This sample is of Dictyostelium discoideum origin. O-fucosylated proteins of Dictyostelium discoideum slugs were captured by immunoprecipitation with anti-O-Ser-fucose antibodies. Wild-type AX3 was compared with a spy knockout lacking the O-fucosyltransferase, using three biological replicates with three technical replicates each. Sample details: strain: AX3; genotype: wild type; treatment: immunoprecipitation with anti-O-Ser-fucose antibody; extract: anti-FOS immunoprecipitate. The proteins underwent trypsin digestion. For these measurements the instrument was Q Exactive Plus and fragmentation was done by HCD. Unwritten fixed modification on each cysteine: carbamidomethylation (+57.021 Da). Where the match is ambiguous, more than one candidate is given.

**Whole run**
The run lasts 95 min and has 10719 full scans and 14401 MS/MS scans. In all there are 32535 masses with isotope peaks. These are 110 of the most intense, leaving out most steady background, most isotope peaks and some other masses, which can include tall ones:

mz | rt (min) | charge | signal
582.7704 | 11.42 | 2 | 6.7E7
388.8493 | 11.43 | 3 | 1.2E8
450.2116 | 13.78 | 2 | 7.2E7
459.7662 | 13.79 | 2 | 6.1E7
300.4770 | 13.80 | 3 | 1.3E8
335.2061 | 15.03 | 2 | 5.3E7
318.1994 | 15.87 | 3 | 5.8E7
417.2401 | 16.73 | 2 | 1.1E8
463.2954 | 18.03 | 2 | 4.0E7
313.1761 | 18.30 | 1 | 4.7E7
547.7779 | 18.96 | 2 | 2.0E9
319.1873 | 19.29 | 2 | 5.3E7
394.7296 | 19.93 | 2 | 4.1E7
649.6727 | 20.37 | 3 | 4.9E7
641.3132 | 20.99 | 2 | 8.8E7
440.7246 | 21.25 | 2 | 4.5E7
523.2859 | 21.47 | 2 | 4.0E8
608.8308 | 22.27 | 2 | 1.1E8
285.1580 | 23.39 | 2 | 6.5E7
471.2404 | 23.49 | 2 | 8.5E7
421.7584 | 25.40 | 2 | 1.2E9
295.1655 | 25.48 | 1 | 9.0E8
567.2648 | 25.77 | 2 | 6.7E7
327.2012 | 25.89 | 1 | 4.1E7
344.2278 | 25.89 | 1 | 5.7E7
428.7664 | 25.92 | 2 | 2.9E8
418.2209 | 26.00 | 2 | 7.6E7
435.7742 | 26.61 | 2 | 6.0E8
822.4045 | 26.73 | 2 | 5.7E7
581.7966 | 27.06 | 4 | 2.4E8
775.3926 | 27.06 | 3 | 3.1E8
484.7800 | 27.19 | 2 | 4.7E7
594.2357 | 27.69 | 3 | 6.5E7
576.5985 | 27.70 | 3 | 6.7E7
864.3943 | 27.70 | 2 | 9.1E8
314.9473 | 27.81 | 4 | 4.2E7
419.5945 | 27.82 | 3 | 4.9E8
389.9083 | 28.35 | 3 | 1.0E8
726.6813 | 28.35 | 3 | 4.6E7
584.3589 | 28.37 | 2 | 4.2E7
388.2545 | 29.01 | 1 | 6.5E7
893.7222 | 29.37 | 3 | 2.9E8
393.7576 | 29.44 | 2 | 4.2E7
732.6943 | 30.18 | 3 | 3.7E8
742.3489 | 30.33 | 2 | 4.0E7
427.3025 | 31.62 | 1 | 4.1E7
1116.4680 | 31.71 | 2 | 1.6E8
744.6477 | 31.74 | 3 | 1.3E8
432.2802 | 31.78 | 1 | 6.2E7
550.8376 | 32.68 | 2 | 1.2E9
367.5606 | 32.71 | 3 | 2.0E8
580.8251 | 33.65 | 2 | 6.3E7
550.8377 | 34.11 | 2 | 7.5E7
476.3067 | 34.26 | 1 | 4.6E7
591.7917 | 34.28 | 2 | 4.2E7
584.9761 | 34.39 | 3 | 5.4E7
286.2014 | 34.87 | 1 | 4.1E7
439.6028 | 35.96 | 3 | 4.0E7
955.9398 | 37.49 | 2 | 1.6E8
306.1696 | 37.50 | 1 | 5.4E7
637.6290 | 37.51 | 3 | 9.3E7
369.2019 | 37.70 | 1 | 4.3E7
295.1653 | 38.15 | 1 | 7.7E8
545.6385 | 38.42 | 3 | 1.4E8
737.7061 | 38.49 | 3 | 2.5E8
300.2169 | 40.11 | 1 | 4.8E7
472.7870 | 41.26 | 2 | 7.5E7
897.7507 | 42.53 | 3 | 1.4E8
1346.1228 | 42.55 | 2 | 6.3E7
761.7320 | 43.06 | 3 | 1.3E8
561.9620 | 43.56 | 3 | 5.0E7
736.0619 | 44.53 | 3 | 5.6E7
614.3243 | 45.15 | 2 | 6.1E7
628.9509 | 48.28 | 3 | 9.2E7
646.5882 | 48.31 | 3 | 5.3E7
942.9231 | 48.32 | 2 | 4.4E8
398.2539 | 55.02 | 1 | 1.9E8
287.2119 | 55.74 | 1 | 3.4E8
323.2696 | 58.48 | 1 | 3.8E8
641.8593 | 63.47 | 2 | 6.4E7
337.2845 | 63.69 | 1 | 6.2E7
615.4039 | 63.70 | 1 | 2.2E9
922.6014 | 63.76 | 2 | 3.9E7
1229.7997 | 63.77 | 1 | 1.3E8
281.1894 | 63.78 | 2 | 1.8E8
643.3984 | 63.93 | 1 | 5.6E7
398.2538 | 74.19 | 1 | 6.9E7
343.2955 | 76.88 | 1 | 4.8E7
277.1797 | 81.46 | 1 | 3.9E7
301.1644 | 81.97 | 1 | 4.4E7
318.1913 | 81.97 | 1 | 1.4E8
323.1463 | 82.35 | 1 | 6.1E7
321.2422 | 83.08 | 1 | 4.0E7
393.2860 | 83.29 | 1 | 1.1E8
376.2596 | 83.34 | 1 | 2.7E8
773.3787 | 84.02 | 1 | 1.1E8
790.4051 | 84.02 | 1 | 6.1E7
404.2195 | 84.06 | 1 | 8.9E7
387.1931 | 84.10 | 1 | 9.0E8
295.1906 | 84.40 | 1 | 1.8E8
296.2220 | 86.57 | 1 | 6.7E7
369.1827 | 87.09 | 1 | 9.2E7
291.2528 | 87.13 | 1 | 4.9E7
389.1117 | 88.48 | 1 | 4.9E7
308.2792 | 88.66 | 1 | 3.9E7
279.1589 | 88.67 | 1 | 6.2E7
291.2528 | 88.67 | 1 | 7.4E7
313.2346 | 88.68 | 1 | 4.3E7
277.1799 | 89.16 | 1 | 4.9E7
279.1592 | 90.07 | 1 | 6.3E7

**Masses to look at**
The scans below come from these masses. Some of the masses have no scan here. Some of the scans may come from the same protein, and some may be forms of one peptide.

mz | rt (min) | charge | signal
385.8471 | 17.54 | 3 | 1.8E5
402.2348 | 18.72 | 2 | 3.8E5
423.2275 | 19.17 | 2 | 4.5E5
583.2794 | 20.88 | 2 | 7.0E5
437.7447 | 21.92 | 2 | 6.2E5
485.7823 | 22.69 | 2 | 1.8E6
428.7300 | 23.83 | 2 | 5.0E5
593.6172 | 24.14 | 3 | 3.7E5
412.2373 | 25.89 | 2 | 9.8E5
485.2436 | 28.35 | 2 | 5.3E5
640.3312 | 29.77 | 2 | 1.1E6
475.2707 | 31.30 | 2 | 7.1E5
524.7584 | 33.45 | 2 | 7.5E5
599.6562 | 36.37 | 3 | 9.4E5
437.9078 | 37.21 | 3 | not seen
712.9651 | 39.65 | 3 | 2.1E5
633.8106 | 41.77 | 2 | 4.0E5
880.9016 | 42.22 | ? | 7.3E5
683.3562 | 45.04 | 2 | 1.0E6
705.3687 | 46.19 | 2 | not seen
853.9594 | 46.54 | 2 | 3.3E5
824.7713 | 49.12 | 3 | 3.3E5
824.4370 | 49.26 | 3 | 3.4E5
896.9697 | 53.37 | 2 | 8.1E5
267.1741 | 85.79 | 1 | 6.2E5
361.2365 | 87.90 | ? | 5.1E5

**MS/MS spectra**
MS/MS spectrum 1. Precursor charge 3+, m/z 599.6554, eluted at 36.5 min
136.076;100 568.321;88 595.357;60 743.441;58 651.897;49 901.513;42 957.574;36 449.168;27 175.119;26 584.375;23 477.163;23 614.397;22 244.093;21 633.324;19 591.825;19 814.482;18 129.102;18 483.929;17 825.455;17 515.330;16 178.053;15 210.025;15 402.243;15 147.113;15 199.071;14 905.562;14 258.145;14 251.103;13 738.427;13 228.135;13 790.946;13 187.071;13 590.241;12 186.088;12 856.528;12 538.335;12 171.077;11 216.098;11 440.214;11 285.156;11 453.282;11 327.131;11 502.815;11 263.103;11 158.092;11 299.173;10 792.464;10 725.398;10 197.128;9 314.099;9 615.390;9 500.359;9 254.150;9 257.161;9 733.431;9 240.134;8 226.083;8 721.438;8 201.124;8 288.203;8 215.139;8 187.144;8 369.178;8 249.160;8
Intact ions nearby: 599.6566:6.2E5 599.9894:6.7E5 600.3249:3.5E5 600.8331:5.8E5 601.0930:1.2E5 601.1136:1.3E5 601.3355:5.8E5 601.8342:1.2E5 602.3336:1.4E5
Candidate peptides:
* ESDYINAVIAHPVIQK, high
From: ATP synthase subunit d, mitochondrial (DDB_G0277213, Q86K89)
Assigned peaks: 129.102 y1-H2O | 136.076 immonium Y | 147.113 y1 | 199.071 b2-H2O | 257.161 y2-H2O | 258.145 y2-NH3 | 285.156 int NAV | 299.173 int INA | 314.099 b3-H2O | 453.282 y8++ | 477.163 b4-H2O | 502.815 y9++ | 538.335 y10++ | 584.375 y5 | 590.241 b5-H2O | 595.357 y11++ | 651.897 y12++ | 721.438 y6 | 733.431 y13++ | 790.946 y14++ | 792.464 y7 | 825.455 y15-H2O++ | 905.562 y8

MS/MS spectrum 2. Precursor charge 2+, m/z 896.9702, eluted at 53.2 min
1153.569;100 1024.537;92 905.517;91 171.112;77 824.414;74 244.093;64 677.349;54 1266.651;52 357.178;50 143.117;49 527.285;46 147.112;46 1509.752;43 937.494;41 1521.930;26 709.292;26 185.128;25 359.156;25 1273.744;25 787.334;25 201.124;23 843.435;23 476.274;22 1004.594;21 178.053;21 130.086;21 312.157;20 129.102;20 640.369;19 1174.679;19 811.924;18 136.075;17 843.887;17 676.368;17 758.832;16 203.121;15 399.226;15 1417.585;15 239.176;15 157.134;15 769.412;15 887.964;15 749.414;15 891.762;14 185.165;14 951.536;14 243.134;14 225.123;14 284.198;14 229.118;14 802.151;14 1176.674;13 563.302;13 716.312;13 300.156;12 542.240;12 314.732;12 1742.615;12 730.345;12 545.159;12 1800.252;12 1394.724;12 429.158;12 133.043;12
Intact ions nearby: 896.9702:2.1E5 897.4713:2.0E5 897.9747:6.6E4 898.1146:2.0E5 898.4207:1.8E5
Candidate peptides:
* VAIDQLESLFNSSLEK, high
From: CUE domain-containing protein (DDB_G0283007, Q54RN9)
Assigned peaks: 129.102 y1-H2O | 130.086 y1-NH3 | 143.117 a2 | 147.112 y1 | 157.134 int AI-CO | 171.112 b2 | 185.128 int AI | 201.124 int SL | 225.123 int LE-H2O | 229.118 int ID | 243.134 int LE | 244.093 int DQ | 284.198 b3 | 300.156 int AID | 357.178 int IDQ | 399.226 b4 | 476.274 y4 | 527.285 b5 | 563.302 y5 | 640.369 b6 | 677.349 y6 | 769.412 b7 | 811.924 y14++ | 824.414 y7 | 887.964 precursor-H2O++ | 937.494 y8 | 1024.537 y9 | 1153.569 y10 | 1266.651 y11 | 1394.724 y12 | 1509.752 y13

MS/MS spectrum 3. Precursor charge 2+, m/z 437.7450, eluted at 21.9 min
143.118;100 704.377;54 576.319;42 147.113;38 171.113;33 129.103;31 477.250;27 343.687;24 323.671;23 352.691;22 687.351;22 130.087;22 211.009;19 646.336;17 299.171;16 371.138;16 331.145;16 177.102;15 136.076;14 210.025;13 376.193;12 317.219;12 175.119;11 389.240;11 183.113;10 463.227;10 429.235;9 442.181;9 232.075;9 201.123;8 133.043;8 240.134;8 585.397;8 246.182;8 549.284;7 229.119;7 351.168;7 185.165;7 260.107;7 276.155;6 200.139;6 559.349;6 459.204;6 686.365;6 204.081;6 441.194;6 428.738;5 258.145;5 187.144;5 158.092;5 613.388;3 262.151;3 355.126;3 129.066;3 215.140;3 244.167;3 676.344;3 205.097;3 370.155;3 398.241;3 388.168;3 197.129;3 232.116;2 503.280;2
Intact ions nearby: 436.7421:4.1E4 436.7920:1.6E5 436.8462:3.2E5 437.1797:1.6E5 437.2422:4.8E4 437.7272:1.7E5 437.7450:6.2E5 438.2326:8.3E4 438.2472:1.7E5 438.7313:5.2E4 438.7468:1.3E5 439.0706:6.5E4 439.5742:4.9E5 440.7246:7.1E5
Candidate peptides:
* GLQVCAVK, high
From: 60 kDa heat shock protein, mitochondrial (hspA, Q54J97)
Assigned peaks: 129.103 y1-H2O | 130.087 y1-NH3 | 133.043 immonium C(cam) | 143.118 a2 | 147.113 y1 | 171.113 b2 | 204.081 int CA-CO | 232.075 int CA | 246.182 y2 | 260.107 int VC | 299.171 b3 | 317.219 y3 | 331.145 int VCA | 352.691 y6++ | 388.168 int QVC | 398.241 b4 | 428.738 precursor-H2O++ | 429.235 precursor-NH3++ | 459.204 int QVCA | 477.250 y4 | 576.319 y5 | 687.351 y6-NH3 | 704.377 y6

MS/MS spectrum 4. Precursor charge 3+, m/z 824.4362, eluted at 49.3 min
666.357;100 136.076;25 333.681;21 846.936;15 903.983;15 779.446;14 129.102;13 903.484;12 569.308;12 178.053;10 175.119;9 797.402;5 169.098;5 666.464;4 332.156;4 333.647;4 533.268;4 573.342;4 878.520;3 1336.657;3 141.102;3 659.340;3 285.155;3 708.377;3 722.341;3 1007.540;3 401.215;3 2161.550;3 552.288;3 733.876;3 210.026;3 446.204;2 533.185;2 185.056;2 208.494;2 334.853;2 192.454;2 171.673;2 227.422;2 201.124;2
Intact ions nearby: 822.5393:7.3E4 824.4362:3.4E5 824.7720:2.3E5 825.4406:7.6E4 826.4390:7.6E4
Candidate peptides:
* GGYPAYLKPFLEGAEVLPPAPER, fairly high
From: ATP synthase subunit d, mitochondrial (DDB_G0277213, Q86K89)
Assigned peaks: 136.076 immonium Y | 141.102 int PA-CO | 169.098 int PA | 175.119 y1 | 285.155 y5++ | 333.681 y6++ | 401.215 y3 | 446.204 b5 | 552.288 y5-NH3 | 569.308 y5 | 573.342 int PAYLK | 666.357 y6 | 722.341 b7 | 779.446 y7 | 797.402 b15++ | 846.936 b16++ | 878.520 y8 | 903.484 b17++ | 903.983 b17++ isotope | 1007.540 y9

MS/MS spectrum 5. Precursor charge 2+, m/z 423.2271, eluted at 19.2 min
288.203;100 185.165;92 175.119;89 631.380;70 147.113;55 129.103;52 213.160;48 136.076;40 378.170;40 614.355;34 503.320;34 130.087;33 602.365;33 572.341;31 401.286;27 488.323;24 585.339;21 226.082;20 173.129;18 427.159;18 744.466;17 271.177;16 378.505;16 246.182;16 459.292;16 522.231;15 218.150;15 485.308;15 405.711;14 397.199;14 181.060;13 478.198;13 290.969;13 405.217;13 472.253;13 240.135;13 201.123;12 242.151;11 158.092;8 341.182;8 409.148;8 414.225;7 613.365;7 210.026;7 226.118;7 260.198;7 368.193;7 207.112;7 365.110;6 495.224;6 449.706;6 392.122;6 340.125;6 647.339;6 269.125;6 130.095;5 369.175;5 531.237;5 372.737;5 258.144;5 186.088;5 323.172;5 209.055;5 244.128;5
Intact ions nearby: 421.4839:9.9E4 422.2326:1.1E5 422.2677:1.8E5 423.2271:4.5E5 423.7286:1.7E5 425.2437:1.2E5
Candidate peptides:
* ENNSLLR, fairly high
From: CUE domain-containing protein (DDB_G0283007, Q54RN9)
Assigned peaks: 158.092 y1-NH3 | 175.119 y1 | 226.082 b2-H2O | 271.177 y2-NH3 | 288.203 y2 | 340.125 b3-H2O | 401.286 y3 | 414.225 precursor-H2O++ | 427.159 b4-H2O | 488.323 y4 | 585.339 y5-NH3 | 602.365 y5

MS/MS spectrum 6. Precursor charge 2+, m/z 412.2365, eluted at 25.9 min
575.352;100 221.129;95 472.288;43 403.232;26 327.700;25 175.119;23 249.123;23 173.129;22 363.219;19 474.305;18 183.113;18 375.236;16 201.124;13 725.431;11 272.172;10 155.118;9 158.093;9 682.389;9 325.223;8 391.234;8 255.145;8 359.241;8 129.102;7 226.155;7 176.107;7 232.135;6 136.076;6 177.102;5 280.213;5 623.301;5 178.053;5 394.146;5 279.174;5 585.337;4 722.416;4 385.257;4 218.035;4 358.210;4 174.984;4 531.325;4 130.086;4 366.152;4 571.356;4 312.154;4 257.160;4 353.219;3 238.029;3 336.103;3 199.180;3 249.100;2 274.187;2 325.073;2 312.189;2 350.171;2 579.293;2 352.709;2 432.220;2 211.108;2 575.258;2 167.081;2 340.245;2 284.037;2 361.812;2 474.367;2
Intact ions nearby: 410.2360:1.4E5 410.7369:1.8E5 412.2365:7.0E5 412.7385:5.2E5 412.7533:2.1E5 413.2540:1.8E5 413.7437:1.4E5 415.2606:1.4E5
Candidate peptides:
* TFTVTVR, high
From: CUE domain-containing protein (DDB_G0283007, Q54RN9)
Assigned peaks: 158.093 y1-NH3 | 173.129 int TV-CO | 175.119 y1 | 183.113 int TV-H2O | 201.124 int TV | 221.129 a2 | 249.123 b2 | 257.160 y2-NH3 | 274.187 y2 | 279.174 y5-H2O++ | 350.171 b3 | 352.709 y6-H2O++ | 358.210 y3-NH3 | 375.236 y3 | 403.232 precursor-H2O++ | 474.305 y4 | 575.352 y5 | 722.416 y6

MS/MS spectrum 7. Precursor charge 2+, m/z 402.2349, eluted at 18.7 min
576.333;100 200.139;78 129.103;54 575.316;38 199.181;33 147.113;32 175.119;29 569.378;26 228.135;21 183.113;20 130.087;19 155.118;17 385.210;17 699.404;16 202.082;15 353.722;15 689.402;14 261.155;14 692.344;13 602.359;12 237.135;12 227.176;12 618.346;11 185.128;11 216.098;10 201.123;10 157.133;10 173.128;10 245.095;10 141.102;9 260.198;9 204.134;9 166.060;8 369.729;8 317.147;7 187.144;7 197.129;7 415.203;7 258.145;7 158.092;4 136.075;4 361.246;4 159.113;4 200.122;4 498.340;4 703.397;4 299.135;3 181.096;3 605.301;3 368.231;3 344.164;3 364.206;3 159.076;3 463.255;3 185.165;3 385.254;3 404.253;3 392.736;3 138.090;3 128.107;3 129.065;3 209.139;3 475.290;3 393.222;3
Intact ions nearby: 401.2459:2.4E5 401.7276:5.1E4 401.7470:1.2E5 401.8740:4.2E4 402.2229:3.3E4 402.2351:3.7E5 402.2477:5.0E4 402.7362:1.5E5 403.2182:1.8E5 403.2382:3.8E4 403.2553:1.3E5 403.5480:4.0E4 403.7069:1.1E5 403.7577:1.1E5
Candidate peptides:
* NITNTLK, medium
From: CUE domain-containing protein (DDB_G0283007, Q54RN9), if the peptide is right
Assigned peaks: 129.103 y1-H2O | 130.087 y1-NH3 | 147.113 y1 | 200.139 a2 | 228.135 b2 | 260.198 y2 | 299.135 int TNT-H2O | 317.147 int TNT | 361.246 y3 | 475.290 y4 | 576.333 y5

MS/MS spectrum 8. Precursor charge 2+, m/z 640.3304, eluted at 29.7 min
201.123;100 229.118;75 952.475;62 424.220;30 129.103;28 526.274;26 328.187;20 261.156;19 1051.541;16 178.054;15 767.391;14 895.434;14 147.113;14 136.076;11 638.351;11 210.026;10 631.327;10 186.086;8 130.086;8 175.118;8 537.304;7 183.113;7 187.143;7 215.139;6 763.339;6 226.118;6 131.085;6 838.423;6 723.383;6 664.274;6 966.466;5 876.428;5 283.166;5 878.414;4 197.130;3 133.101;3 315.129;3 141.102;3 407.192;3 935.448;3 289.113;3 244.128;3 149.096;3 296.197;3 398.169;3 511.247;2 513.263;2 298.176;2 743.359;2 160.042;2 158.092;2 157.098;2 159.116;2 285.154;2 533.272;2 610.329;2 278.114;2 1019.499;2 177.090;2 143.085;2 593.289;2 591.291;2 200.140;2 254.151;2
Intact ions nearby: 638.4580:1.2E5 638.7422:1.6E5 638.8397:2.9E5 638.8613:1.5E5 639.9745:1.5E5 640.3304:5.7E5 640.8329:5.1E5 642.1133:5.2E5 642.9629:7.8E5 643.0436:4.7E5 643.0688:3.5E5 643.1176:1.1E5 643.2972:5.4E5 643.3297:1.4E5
Candidate peptides:
* DLVGQETIYNK, high
From: ATP synthase subunit d, mitochondrial (DDB_G0277213, Q86K89)
Assigned peaks: 129.103 y1-H2O | 130.086 y1-NH3 | 136.076 immonium Y | 147.113 y1 | 157.098 int VG | 158.092 int GQ-CO | 186.086 int GQ | 187.143 int TI-CO | 197.130 int TI-H2O | 201.123 a2 | 215.139 int TI | 229.118 b2 | 244.128 y2-NH3 | 261.156 y2 | 278.114 int YN | 285.154 int VGQ | 315.129 int GQE | 328.187 b3 | 407.192 y3-NH3 | 424.220 y3 | 513.263 b5 | 526.274 y9++ | 537.304 y4 | 631.327 precursor-H2O++ | 638.351 y5 | 743.359 b7 | 767.391 y6 | 838.423 b8-H2O | 935.448 y8-NH3 | 952.475 y8 | 1019.499 b9 | 1051.541 y9

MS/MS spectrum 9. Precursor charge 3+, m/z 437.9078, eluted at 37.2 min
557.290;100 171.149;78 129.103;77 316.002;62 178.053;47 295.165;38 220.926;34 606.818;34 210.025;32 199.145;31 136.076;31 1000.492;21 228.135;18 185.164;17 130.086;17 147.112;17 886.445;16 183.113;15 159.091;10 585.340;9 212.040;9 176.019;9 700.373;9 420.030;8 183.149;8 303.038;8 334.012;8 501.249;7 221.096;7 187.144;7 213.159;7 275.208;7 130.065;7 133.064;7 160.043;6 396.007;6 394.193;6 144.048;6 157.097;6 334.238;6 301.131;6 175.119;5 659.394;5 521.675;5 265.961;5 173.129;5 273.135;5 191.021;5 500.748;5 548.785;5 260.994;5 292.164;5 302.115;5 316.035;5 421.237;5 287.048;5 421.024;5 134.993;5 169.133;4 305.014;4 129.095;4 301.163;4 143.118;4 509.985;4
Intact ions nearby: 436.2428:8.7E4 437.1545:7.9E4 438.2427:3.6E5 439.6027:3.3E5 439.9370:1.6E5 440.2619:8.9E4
Candidate peptides:
* VVINWDFYKK, high
From: ATP synthase subunit d, mitochondrial (DDB_G0277213, Q86K89)
Assigned peaks: 129.103 y1-H2O | 130.086 y1-NH3 | 136.076 immonium Y | 147.112 y1 | 159.091 immonium W | 171.149 a2 | 185.164 int VI-CO | 199.145 b2 | 213.159 int VI | 228.135 int IN | 273.135 int NW-CO | 275.208 y2 | 292.164 int YK | 301.131 int NW | 302.115 int WD | 421.237 y3-NH3 | 500.748 y7++ | 548.785 y8-NH3++ | 557.290 y8++ | 585.340 y4 | 606.818 y9++ | 700.373 y5 | 886.445 y6 | 1000.492 y7

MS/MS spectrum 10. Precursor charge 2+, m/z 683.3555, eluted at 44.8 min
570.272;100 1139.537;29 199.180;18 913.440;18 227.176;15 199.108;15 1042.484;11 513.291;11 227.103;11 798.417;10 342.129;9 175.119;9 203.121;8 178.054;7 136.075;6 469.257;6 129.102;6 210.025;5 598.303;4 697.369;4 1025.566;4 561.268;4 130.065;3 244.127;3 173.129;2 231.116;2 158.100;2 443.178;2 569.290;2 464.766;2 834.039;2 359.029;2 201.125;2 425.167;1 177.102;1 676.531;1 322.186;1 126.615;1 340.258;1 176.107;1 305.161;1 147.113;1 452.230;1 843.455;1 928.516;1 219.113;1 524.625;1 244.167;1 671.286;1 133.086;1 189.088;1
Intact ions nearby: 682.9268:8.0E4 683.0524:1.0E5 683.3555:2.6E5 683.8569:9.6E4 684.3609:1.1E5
Candidate peptides:
* ILPEDTVEFFR, high
From: ATP synthase subunit d, mitochondrial (DDB_G0277213, Q86K89)
Assigned peaks: 173.129 int TV-CO | 175.119 y1 | 199.108 int PE-CO | 199.180 a2 | 201.125 int TV | 227.103 int PE | 227.176 b2 | 305.161 y2-NH3 | 322.186 y2 | 342.129 int PED | 443.178 int PEDT | 452.230 y3-NH3 | 469.257 y3 | 561.268 y9-H2O++ | 570.272 y9++ | 598.303 y4 | 671.286 int PEDTVE | 697.369 y5 | 798.417 y6 | 913.440 y7 | 1042.484 y8 | 1139.537 y9

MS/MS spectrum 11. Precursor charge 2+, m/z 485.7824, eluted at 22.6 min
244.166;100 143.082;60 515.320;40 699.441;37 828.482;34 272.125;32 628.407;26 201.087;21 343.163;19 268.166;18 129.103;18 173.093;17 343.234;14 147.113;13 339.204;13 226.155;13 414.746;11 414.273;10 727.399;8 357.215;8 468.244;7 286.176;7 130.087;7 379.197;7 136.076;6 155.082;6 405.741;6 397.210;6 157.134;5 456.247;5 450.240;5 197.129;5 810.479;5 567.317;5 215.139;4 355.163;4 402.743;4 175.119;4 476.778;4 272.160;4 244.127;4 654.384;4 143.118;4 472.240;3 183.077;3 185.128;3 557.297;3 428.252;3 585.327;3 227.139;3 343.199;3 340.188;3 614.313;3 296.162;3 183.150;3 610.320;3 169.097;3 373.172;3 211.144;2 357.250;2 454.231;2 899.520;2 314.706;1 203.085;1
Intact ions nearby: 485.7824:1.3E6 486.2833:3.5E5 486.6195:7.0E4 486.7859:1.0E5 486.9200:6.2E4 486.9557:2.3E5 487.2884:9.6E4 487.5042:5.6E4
Candidate peptides:
* AAEAITAVPK, high
From: ATP synthase subunit d, mitochondrial (DDB_G0277213, Q86K89)
Assigned peaks: 129.103 y1-H2O | 130.087 y1-NH3 | 143.082 b2 | 147.113 y1 | 155.082 int TA-H2O | 157.134 int AI-CO | 173.093 int TA | 183.077 int AE-H2O | 185.128 int AI | 197.129 int VP | 201.087 int AE | 215.139 int IT | 226.155 y2-H2O | 227.139 y2-NH3 | 244.127 a3 | 244.166 y2 | 268.166 int AVP | 272.125 b3 | 272.160 int TAV | 286.176 int AIT | 314.706 y6++ | 343.163 b4 | 343.234 y3 | 357.215 int AITA | 405.741 y8-H2O++ | 414.273 y4 | 414.746 y8++ | 428.252 a5 | 456.247 b5 | 476.778 precursor-H2O++ | 515.320 y5 | 557.297 b6 | 610.320 b7-H2O | 628.407 y6 | 699.441 y7 | 727.399 b8 | 810.479 y8-H2O | 828.482 y8 | 899.520 y9

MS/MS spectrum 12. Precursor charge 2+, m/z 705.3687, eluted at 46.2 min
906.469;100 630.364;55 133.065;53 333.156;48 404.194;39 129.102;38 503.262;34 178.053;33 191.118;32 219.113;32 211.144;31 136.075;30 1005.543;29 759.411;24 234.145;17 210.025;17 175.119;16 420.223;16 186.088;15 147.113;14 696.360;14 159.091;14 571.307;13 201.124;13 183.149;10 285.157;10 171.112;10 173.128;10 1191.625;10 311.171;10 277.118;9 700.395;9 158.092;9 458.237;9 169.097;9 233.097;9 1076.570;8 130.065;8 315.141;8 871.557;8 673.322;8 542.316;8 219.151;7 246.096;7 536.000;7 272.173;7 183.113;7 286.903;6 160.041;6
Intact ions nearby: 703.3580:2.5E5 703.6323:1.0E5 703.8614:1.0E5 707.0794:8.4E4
Candidate peptides:
* FANAVFEPLWSK picked at isotope +1, high
From: Glucose-6-phosphate 1-dehydrogenase (g6pd-1, Q557D2)
Assigned peaks: 129.102 y1-H2O | 147.113 y1 | 158.092 int AN-CO | 159.091 immonium W | 171.112 int AV | 183.149 int PL-CO | 186.088 int AN | 191.118 a2 | 211.144 int PL | 219.113 b2 | 234.145 y2 | 277.118 int FE | 285.157 int NAV | 315.141 b3-H2O | 333.156 b3 | 404.194 b4 | 420.223 y3 | 503.262 b5 | 630.364 y5 | 696.360 precursor-NH3++ | 759.411 y6 | 906.469 y7 | 1005.543 y8 | 1076.570 y9

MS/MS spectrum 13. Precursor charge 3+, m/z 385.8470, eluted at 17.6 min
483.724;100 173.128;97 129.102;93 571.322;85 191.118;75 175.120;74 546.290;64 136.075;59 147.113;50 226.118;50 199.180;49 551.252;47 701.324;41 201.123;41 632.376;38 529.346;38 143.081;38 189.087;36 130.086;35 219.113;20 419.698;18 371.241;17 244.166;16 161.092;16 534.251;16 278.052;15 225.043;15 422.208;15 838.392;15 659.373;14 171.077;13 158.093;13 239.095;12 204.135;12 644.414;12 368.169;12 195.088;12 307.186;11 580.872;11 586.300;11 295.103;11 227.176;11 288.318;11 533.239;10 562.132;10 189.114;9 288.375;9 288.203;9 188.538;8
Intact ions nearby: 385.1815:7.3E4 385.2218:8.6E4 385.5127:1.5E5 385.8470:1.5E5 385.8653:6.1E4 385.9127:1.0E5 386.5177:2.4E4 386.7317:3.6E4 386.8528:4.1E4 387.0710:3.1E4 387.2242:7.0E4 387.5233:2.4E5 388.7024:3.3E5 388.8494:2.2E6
Candidate peptides:
* STAGHDFYTR picked at isotope +1, high
From: Pyruvate dehydrogenase E1 component subunit alpha, mitochondrial (pdhA, Q54C70)
Assigned peaks: 136.075 immonium Y | 158.093 y1-NH3 | 161.092 a2 | 171.077 b2-H2O | 175.120 y1 | 189.087 b2 | 419.698 y6++ | 422.208 y3-NH3 | 483.724 y8++ | 534.251 y9++ | 586.300 y4 | 701.324 y5 | 838.392 y6

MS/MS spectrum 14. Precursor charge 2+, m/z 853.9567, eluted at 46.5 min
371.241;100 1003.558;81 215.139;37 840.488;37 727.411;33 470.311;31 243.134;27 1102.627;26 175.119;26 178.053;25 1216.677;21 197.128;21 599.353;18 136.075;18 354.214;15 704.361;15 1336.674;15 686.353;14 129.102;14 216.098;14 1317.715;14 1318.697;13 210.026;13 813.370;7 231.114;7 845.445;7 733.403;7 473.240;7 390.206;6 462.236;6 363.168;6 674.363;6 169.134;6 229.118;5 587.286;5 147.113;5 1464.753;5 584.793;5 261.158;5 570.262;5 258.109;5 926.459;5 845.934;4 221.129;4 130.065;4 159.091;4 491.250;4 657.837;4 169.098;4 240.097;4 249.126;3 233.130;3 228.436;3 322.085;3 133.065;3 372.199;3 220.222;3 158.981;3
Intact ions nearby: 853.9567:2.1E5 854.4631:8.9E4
Candidate peptides:
* ELFTNVYLQEVPVR, high
From: Pyruvate dehydrogenase E1 component subunit alpha, mitochondrial (pdhA, Q54C70)
Assigned peaks: 136.075 immonium Y | 169.134 int VP-CO | 175.119 y1 | 197.128 int VP | 215.139 a2 | 216.098 int TN | 221.129 int FT-CO | 229.118 int EV | 231.114 int FT-H2O | 240.097 int QE-H2O | 243.134 b2 | 249.126 int FT | 258.109 int QE | 261.158 int LF | 354.214 y3-NH3 | 363.168 int FTN | 371.241 y3 | 390.206 b3 | 462.236 int FTNV | 470.311 y4 | 473.240 b4-H2O | 491.250 b4 | 587.286 b5-H2O | 599.353 y5 | 686.353 b6-H2O | 704.361 b6 | 727.411 y6 | 840.488 y7 | 845.445 precursor-NH3++ | 1003.558 y8 | 1102.627 y9 | 1216.677 y10 | 1317.715 y11 | 1336.674 b11

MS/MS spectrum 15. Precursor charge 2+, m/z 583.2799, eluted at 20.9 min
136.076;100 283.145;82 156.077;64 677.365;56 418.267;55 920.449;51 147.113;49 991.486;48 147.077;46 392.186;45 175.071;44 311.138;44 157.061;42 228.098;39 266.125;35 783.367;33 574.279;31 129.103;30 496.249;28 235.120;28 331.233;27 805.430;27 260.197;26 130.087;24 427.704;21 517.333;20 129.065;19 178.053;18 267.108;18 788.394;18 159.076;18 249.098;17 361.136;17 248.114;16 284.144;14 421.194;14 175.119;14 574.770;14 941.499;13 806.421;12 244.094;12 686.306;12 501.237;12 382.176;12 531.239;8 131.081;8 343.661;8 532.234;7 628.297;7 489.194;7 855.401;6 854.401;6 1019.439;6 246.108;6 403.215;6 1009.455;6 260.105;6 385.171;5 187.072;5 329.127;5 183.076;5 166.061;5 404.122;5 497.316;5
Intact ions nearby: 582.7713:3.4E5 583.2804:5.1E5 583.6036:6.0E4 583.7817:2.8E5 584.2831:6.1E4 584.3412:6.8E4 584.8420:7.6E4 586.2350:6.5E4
Candidate peptides:
* SSADQCVSALK, high
From: CUE domain-containing protein (DDB_G0283007, Q54RN9)
Assigned peaks: 129.103 y1-H2O | 130.087 y1-NH3 | 131.081 int SA-CO | 147.077 a2 | 147.113 y1 | 157.061 b2-H2O | 159.076 int SA | 175.071 b2 | 187.072 int AD | 228.098 b3-H2O | 244.094 int DQ | 246.108 b3 | 260.105 int CV | 260.197 y2 | 331.233 y3 | 361.136 b4 | 403.215 y7++ | 404.122 int DQC | 418.267 y4 | 489.194 b5 | 496.249 y9++ | 517.333 y5 | 574.279 precursor-H2O++ | 574.770 precursor-NH3++ | 677.365 y6 | 788.394 y7-NH3 | 805.430 y7 | 920.449 y8 | 991.486 y9 | 1019.439 b10

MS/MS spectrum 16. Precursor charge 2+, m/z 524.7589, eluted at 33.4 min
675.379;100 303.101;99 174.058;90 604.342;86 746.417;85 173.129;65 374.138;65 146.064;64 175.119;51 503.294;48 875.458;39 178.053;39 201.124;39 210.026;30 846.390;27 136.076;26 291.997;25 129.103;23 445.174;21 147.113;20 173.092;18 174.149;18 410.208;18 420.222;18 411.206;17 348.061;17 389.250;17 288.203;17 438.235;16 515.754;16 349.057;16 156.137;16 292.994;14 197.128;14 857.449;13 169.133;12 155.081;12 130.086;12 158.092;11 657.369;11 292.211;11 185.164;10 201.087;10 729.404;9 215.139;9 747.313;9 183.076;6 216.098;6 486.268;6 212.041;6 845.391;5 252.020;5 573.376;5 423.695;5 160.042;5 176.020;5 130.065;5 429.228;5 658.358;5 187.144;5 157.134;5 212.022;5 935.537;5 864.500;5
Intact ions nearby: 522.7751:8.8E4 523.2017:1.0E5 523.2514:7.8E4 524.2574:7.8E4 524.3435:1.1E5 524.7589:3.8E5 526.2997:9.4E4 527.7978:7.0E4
Candidate peptides:
* (+42.01)-MEAATNTLR, high
From: CUE domain-containing protein (DDB_G0283007, Q54RN9)
Assigned peaks: 146.064 a1 | 155.081 int AT-H2O | 158.092 y1-NH3 | 173.092 int AT | 174.058 b1 | 175.119 y1 | 183.076 int EA-H2O | 187.144 int TL-CO | 197.128 int TL-H2O | 201.087 int EA | 215.139 int TL | 216.098 int TN | 288.203 y2 | 303.101 b2 | 374.138 b3 | 389.250 y3 | 429.228 y8-H2O++ | 438.235 y8++ | 445.174 b4 | 486.268 y4-NH3 | 503.294 y4 | 515.754 precursor-H2O++ | 604.342 y5 | 657.369 y6-H2O | 658.358 y6-NH3 | 675.379 y6 | 746.417 y7 | 857.449 y8-H2O | 875.458 y8

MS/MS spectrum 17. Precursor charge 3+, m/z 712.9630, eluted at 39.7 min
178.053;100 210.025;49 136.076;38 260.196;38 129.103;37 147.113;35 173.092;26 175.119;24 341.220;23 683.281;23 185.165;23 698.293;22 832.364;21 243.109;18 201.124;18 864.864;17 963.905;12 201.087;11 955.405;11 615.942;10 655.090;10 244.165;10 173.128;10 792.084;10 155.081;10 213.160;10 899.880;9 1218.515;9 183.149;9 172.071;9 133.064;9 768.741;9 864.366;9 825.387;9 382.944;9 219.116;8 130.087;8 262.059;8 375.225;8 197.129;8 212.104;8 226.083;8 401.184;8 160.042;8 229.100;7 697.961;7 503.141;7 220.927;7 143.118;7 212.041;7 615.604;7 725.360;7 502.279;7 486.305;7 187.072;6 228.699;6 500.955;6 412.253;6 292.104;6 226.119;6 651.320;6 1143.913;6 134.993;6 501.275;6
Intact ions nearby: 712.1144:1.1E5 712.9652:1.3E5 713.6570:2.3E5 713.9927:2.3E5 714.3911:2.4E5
Candidate peptides: not identified

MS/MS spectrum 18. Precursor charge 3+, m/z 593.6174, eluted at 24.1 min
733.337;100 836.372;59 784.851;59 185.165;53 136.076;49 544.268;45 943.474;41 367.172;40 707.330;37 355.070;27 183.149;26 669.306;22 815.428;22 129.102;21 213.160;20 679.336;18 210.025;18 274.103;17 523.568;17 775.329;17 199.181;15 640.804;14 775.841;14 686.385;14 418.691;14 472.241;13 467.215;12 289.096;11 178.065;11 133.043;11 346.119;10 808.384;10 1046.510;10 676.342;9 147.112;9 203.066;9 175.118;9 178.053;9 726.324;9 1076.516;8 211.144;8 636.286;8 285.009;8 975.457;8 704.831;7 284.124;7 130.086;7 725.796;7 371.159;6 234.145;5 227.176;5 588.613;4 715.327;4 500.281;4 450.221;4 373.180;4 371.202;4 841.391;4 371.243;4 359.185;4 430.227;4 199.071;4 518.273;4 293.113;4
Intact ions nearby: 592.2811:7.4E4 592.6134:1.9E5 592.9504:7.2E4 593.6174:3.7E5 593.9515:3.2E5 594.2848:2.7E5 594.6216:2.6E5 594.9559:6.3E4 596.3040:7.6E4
Candidate peptides:
* RAMANYEPIPGESSEK, high
From: ATP synthase subunit d, mitochondrial (DDB_G0277213, Q86K89)
Assigned peaks: 129.102 y1-H2O | 130.086 y1-NH3 | 136.076 immonium Y | 147.112 y1 | 183.149 int PI-CO | 211.144 int PI | 274.103 int GES | 284.124 int PGE | 293.113 int YE | 359.185 b3 | 367.172 y7++ | 371.159 int PGES | 418.691 b7++ | 430.227 b4 | 450.221 y4 | 467.215 b8++ | 472.241 y9++ | 544.268 b5 | 636.286 y6 | 679.336 a6 | 707.330 b6 | 715.327 y7-H2O | 733.337 y7 | 808.384 a7 | 836.372 b7 | 943.474 y9 | 1046.510 b9

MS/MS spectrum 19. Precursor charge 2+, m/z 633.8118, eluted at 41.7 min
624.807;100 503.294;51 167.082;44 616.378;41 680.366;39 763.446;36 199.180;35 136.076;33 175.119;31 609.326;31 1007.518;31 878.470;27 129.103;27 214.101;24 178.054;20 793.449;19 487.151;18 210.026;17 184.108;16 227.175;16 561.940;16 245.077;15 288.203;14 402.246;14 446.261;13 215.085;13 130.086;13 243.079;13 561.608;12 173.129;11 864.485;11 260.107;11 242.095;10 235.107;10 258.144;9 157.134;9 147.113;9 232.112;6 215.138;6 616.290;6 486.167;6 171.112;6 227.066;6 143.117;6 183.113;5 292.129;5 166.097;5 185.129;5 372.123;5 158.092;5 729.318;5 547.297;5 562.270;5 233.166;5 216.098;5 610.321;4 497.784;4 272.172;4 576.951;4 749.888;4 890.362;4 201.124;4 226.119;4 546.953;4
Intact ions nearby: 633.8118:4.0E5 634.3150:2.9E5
Candidate peptides:
* QMEDFLTNLR, high
From: ATP synthase subunit d, mitochondrial (DDB_G0277213, Q86K89)
Assigned peaks: 158.092 y1-NH3 | 175.119 y1 | 215.138 int LT | 216.098 int TN | 227.066 int ED-H2O | 232.112 a2 | 242.095 b2-H2O | 243.079 b2-NH3 | 245.077 int ED | 260.107 b2 | 288.203 y2 | 372.123 b3-NH3 | 402.246 y3 | 486.167 b4-H2O | 487.151 b4-NH3 | 503.294 y4 | 616.378 y5 | 624.807 precursor-H2O++ | 763.446 y6 | 878.470 y7 | 1007.518 y8

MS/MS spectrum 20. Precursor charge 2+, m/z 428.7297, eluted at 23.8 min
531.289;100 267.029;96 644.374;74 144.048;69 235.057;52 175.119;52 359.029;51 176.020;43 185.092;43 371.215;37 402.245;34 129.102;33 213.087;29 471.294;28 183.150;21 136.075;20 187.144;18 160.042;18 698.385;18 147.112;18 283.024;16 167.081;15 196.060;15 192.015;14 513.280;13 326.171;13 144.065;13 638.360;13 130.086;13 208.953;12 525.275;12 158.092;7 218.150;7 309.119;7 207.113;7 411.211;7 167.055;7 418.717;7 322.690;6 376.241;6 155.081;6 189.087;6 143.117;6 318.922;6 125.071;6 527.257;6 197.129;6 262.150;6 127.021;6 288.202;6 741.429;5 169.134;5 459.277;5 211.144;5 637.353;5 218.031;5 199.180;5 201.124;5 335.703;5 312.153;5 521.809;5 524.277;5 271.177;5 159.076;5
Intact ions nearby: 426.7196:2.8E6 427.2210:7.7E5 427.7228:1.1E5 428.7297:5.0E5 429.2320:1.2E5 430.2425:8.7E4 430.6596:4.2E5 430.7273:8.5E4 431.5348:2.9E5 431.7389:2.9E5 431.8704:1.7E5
Candidate peptides:
* DPIENIR, high
From: Pyruvate dehydrogenase E1 component subunit alpha, mitochondrial (pdhA, Q54C70)
Assigned peaks: 158.092 y1-NH3 | 175.119 y1 | 185.092 a2 | 213.087 b2 | 271.177 y2-NH3 | 288.202 y2 | 322.690 y5++ | 326.171 b3 | 371.215 y6++ | 402.245 y3 | 513.280 y4-H2O | 531.289 y4 | 644.374 y5 | 741.429 y6

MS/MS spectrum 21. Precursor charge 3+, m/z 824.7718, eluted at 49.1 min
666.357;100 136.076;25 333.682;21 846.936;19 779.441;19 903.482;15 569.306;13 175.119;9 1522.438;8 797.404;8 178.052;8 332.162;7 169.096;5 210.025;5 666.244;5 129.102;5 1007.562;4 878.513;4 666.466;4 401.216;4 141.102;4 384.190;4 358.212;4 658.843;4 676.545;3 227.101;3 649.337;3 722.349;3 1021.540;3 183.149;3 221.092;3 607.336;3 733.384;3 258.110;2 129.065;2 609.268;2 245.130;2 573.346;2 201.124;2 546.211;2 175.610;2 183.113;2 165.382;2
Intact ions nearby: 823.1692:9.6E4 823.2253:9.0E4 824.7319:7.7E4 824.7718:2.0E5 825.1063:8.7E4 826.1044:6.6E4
Candidate peptides:
* GGYPAYLKPFLEGAEVLPPAPER picked at isotope +1, fairly high
From: ATP synthase subunit d, mitochondrial (DDB_G0277213, Q86K89)
Assigned peaks: 129.065 int GA | 136.076 immonium Y | 141.102 int PA-CO | 169.096 int PA | 175.119 y1 | 221.092 int GY | 227.101 int PE | 245.130 int PF | 258.110 int EGA | 332.162 int YPA | 333.682 y6++ | 358.212 int PFL | 384.190 y3-NH3 | 401.216 y3 | 569.306 y5 | 609.268 b6 | 649.337 y6-NH3 | 666.357 y6 | 722.349 b7 | 779.441 y7 | 797.404 b15++ | 846.936 b16++ | 878.513 y8 | 903.482 b17++ | 1007.562 y9

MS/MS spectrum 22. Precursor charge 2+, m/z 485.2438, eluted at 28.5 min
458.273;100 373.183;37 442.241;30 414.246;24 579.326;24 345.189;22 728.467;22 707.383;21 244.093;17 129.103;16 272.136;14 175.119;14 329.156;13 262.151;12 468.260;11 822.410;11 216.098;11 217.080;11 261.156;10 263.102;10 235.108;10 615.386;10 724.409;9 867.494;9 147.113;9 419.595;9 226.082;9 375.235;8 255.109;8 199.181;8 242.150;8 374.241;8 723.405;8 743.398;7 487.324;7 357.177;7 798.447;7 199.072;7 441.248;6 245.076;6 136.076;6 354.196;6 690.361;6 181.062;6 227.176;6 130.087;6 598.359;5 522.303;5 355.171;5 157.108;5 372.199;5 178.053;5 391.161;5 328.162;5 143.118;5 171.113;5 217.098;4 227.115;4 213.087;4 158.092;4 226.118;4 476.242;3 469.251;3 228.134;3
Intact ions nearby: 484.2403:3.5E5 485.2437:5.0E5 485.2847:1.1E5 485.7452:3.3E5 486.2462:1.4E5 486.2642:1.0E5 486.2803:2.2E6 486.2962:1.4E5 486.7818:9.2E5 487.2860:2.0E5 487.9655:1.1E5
Candidate peptides:
* FDQGFISR, high
From: 60 kDa heat shock protein, mitochondrial (hspA, Q54J97)
Assigned peaks: 157.108 y1-H2O | 158.092 y1-NH3 | 175.119 y1 | 235.108 a2 | 262.151 y2 | 263.102 b2 | 345.189 y6-H2O++ | 354.196 y6++ | 375.235 y3 | 391.161 b3 | 476.242 precursor-H2O++ | 522.303 y4 | 579.326 y5 | 690.361 y6-NH3 | 707.383 y6 | 822.410 y7

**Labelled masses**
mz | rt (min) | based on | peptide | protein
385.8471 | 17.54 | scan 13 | STAGHDFYTR picked at isotope +1 | pdhA
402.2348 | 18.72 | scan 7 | NITNTLK (uncertain) | CUE domain-containing protein (Q54RN9), if the peptide is right
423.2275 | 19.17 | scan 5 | ENNSLLR | CUE domain-containing protein (Q54RN9)
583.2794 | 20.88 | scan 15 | SSADQCVSALK | CUE domain-containing protein (Q54RN9)
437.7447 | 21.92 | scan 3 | GLQVCAVK | hspA
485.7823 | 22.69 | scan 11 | AAEAITAVPK | ATP synthase subunit d, mitochondrial (Q86K89)
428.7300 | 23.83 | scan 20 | DPIENIR | pdhA
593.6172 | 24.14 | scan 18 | RAMANYEPIPGESSEK | ATP synthase subunit d, mitochondrial (Q86K89)
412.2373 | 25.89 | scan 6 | TFTVTVR | CUE domain-containing protein (Q54RN9)
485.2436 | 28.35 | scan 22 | FDQGFISR | hspA
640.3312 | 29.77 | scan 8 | DLVGQETIYNK | ATP synthase subunit d, mitochondrial (Q86K89)
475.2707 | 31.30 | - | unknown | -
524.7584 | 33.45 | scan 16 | (+42.01)-MEAATNTLR | CUE domain-containing protein (Q54RN9)
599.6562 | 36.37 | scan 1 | ESDYINAVIAHPVIQK | ATP synthase subunit d, mitochondrial (Q86K89)
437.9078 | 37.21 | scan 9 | VVINWDFYKK | ATP synthase subunit d, mitochondrial (Q86K89)
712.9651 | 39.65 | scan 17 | unknown | -
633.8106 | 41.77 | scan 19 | QMEDFLTNLR | ATP synthase subunit d, mitochondrial (Q86K89)
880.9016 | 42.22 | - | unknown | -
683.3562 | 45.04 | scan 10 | ILPEDTVEFFR | ATP synthase subunit d, mitochondrial (Q86K89)
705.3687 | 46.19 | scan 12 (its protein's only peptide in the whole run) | FANAVFEPLWSK picked at isotope +1 | g6pd-1 (rests on one peptide)
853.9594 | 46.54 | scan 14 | ELFTNVYLQEVPVR | pdhA
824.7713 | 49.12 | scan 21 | GGYPAYLKPFLEGAEVLPPAPER picked at isotope +1 | ATP synthase subunit d, mitochondrial (Q86K89)
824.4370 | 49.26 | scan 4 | GGYPAYLKPFLEGAEVLPPAPER | ATP synthase subunit d, mitochondrial (Q86K89)
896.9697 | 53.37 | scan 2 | VAIDQLESLFNSSLEK | CUE domain-containing protein (Q54RN9)
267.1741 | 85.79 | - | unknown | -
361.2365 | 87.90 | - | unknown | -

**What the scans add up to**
- Scans 1, 4, 8, 9, 10, 11, 18, 19 and 21: 8 peptides of ATP synthase subunit d, mitochondrial (DDB_G0277213, Q86K89). These scans cover residues 17-49, 55-70, 86-122, 177-186 and 217-227 of its 234 residues.
- Scans 2, 5, 6, 15 and 16: 5 peptides of CUE domain-containing protein (DDB_G0283007, Q54RN9). These scans cover residues 1-9, 15-25, 170-176, 276-291 and 314-320 of its 409 residues. Scan 7 may belong here too.
- Scans 3 and 22: 2 peptides of 60 kDa heat shock protein, mitochondrial (hspA, Q54J97). These scans cover residues 212-219 and 286-293 of its 556 residues.
- Scans 13, 14 and 20: 3 peptides of Pyruvate dehydrogenase E1 component subunit alpha, mitochondrial (pdhA, Q54C70). These scans cover residues 227-236, 306-312 and 354-367 of its 377 residues.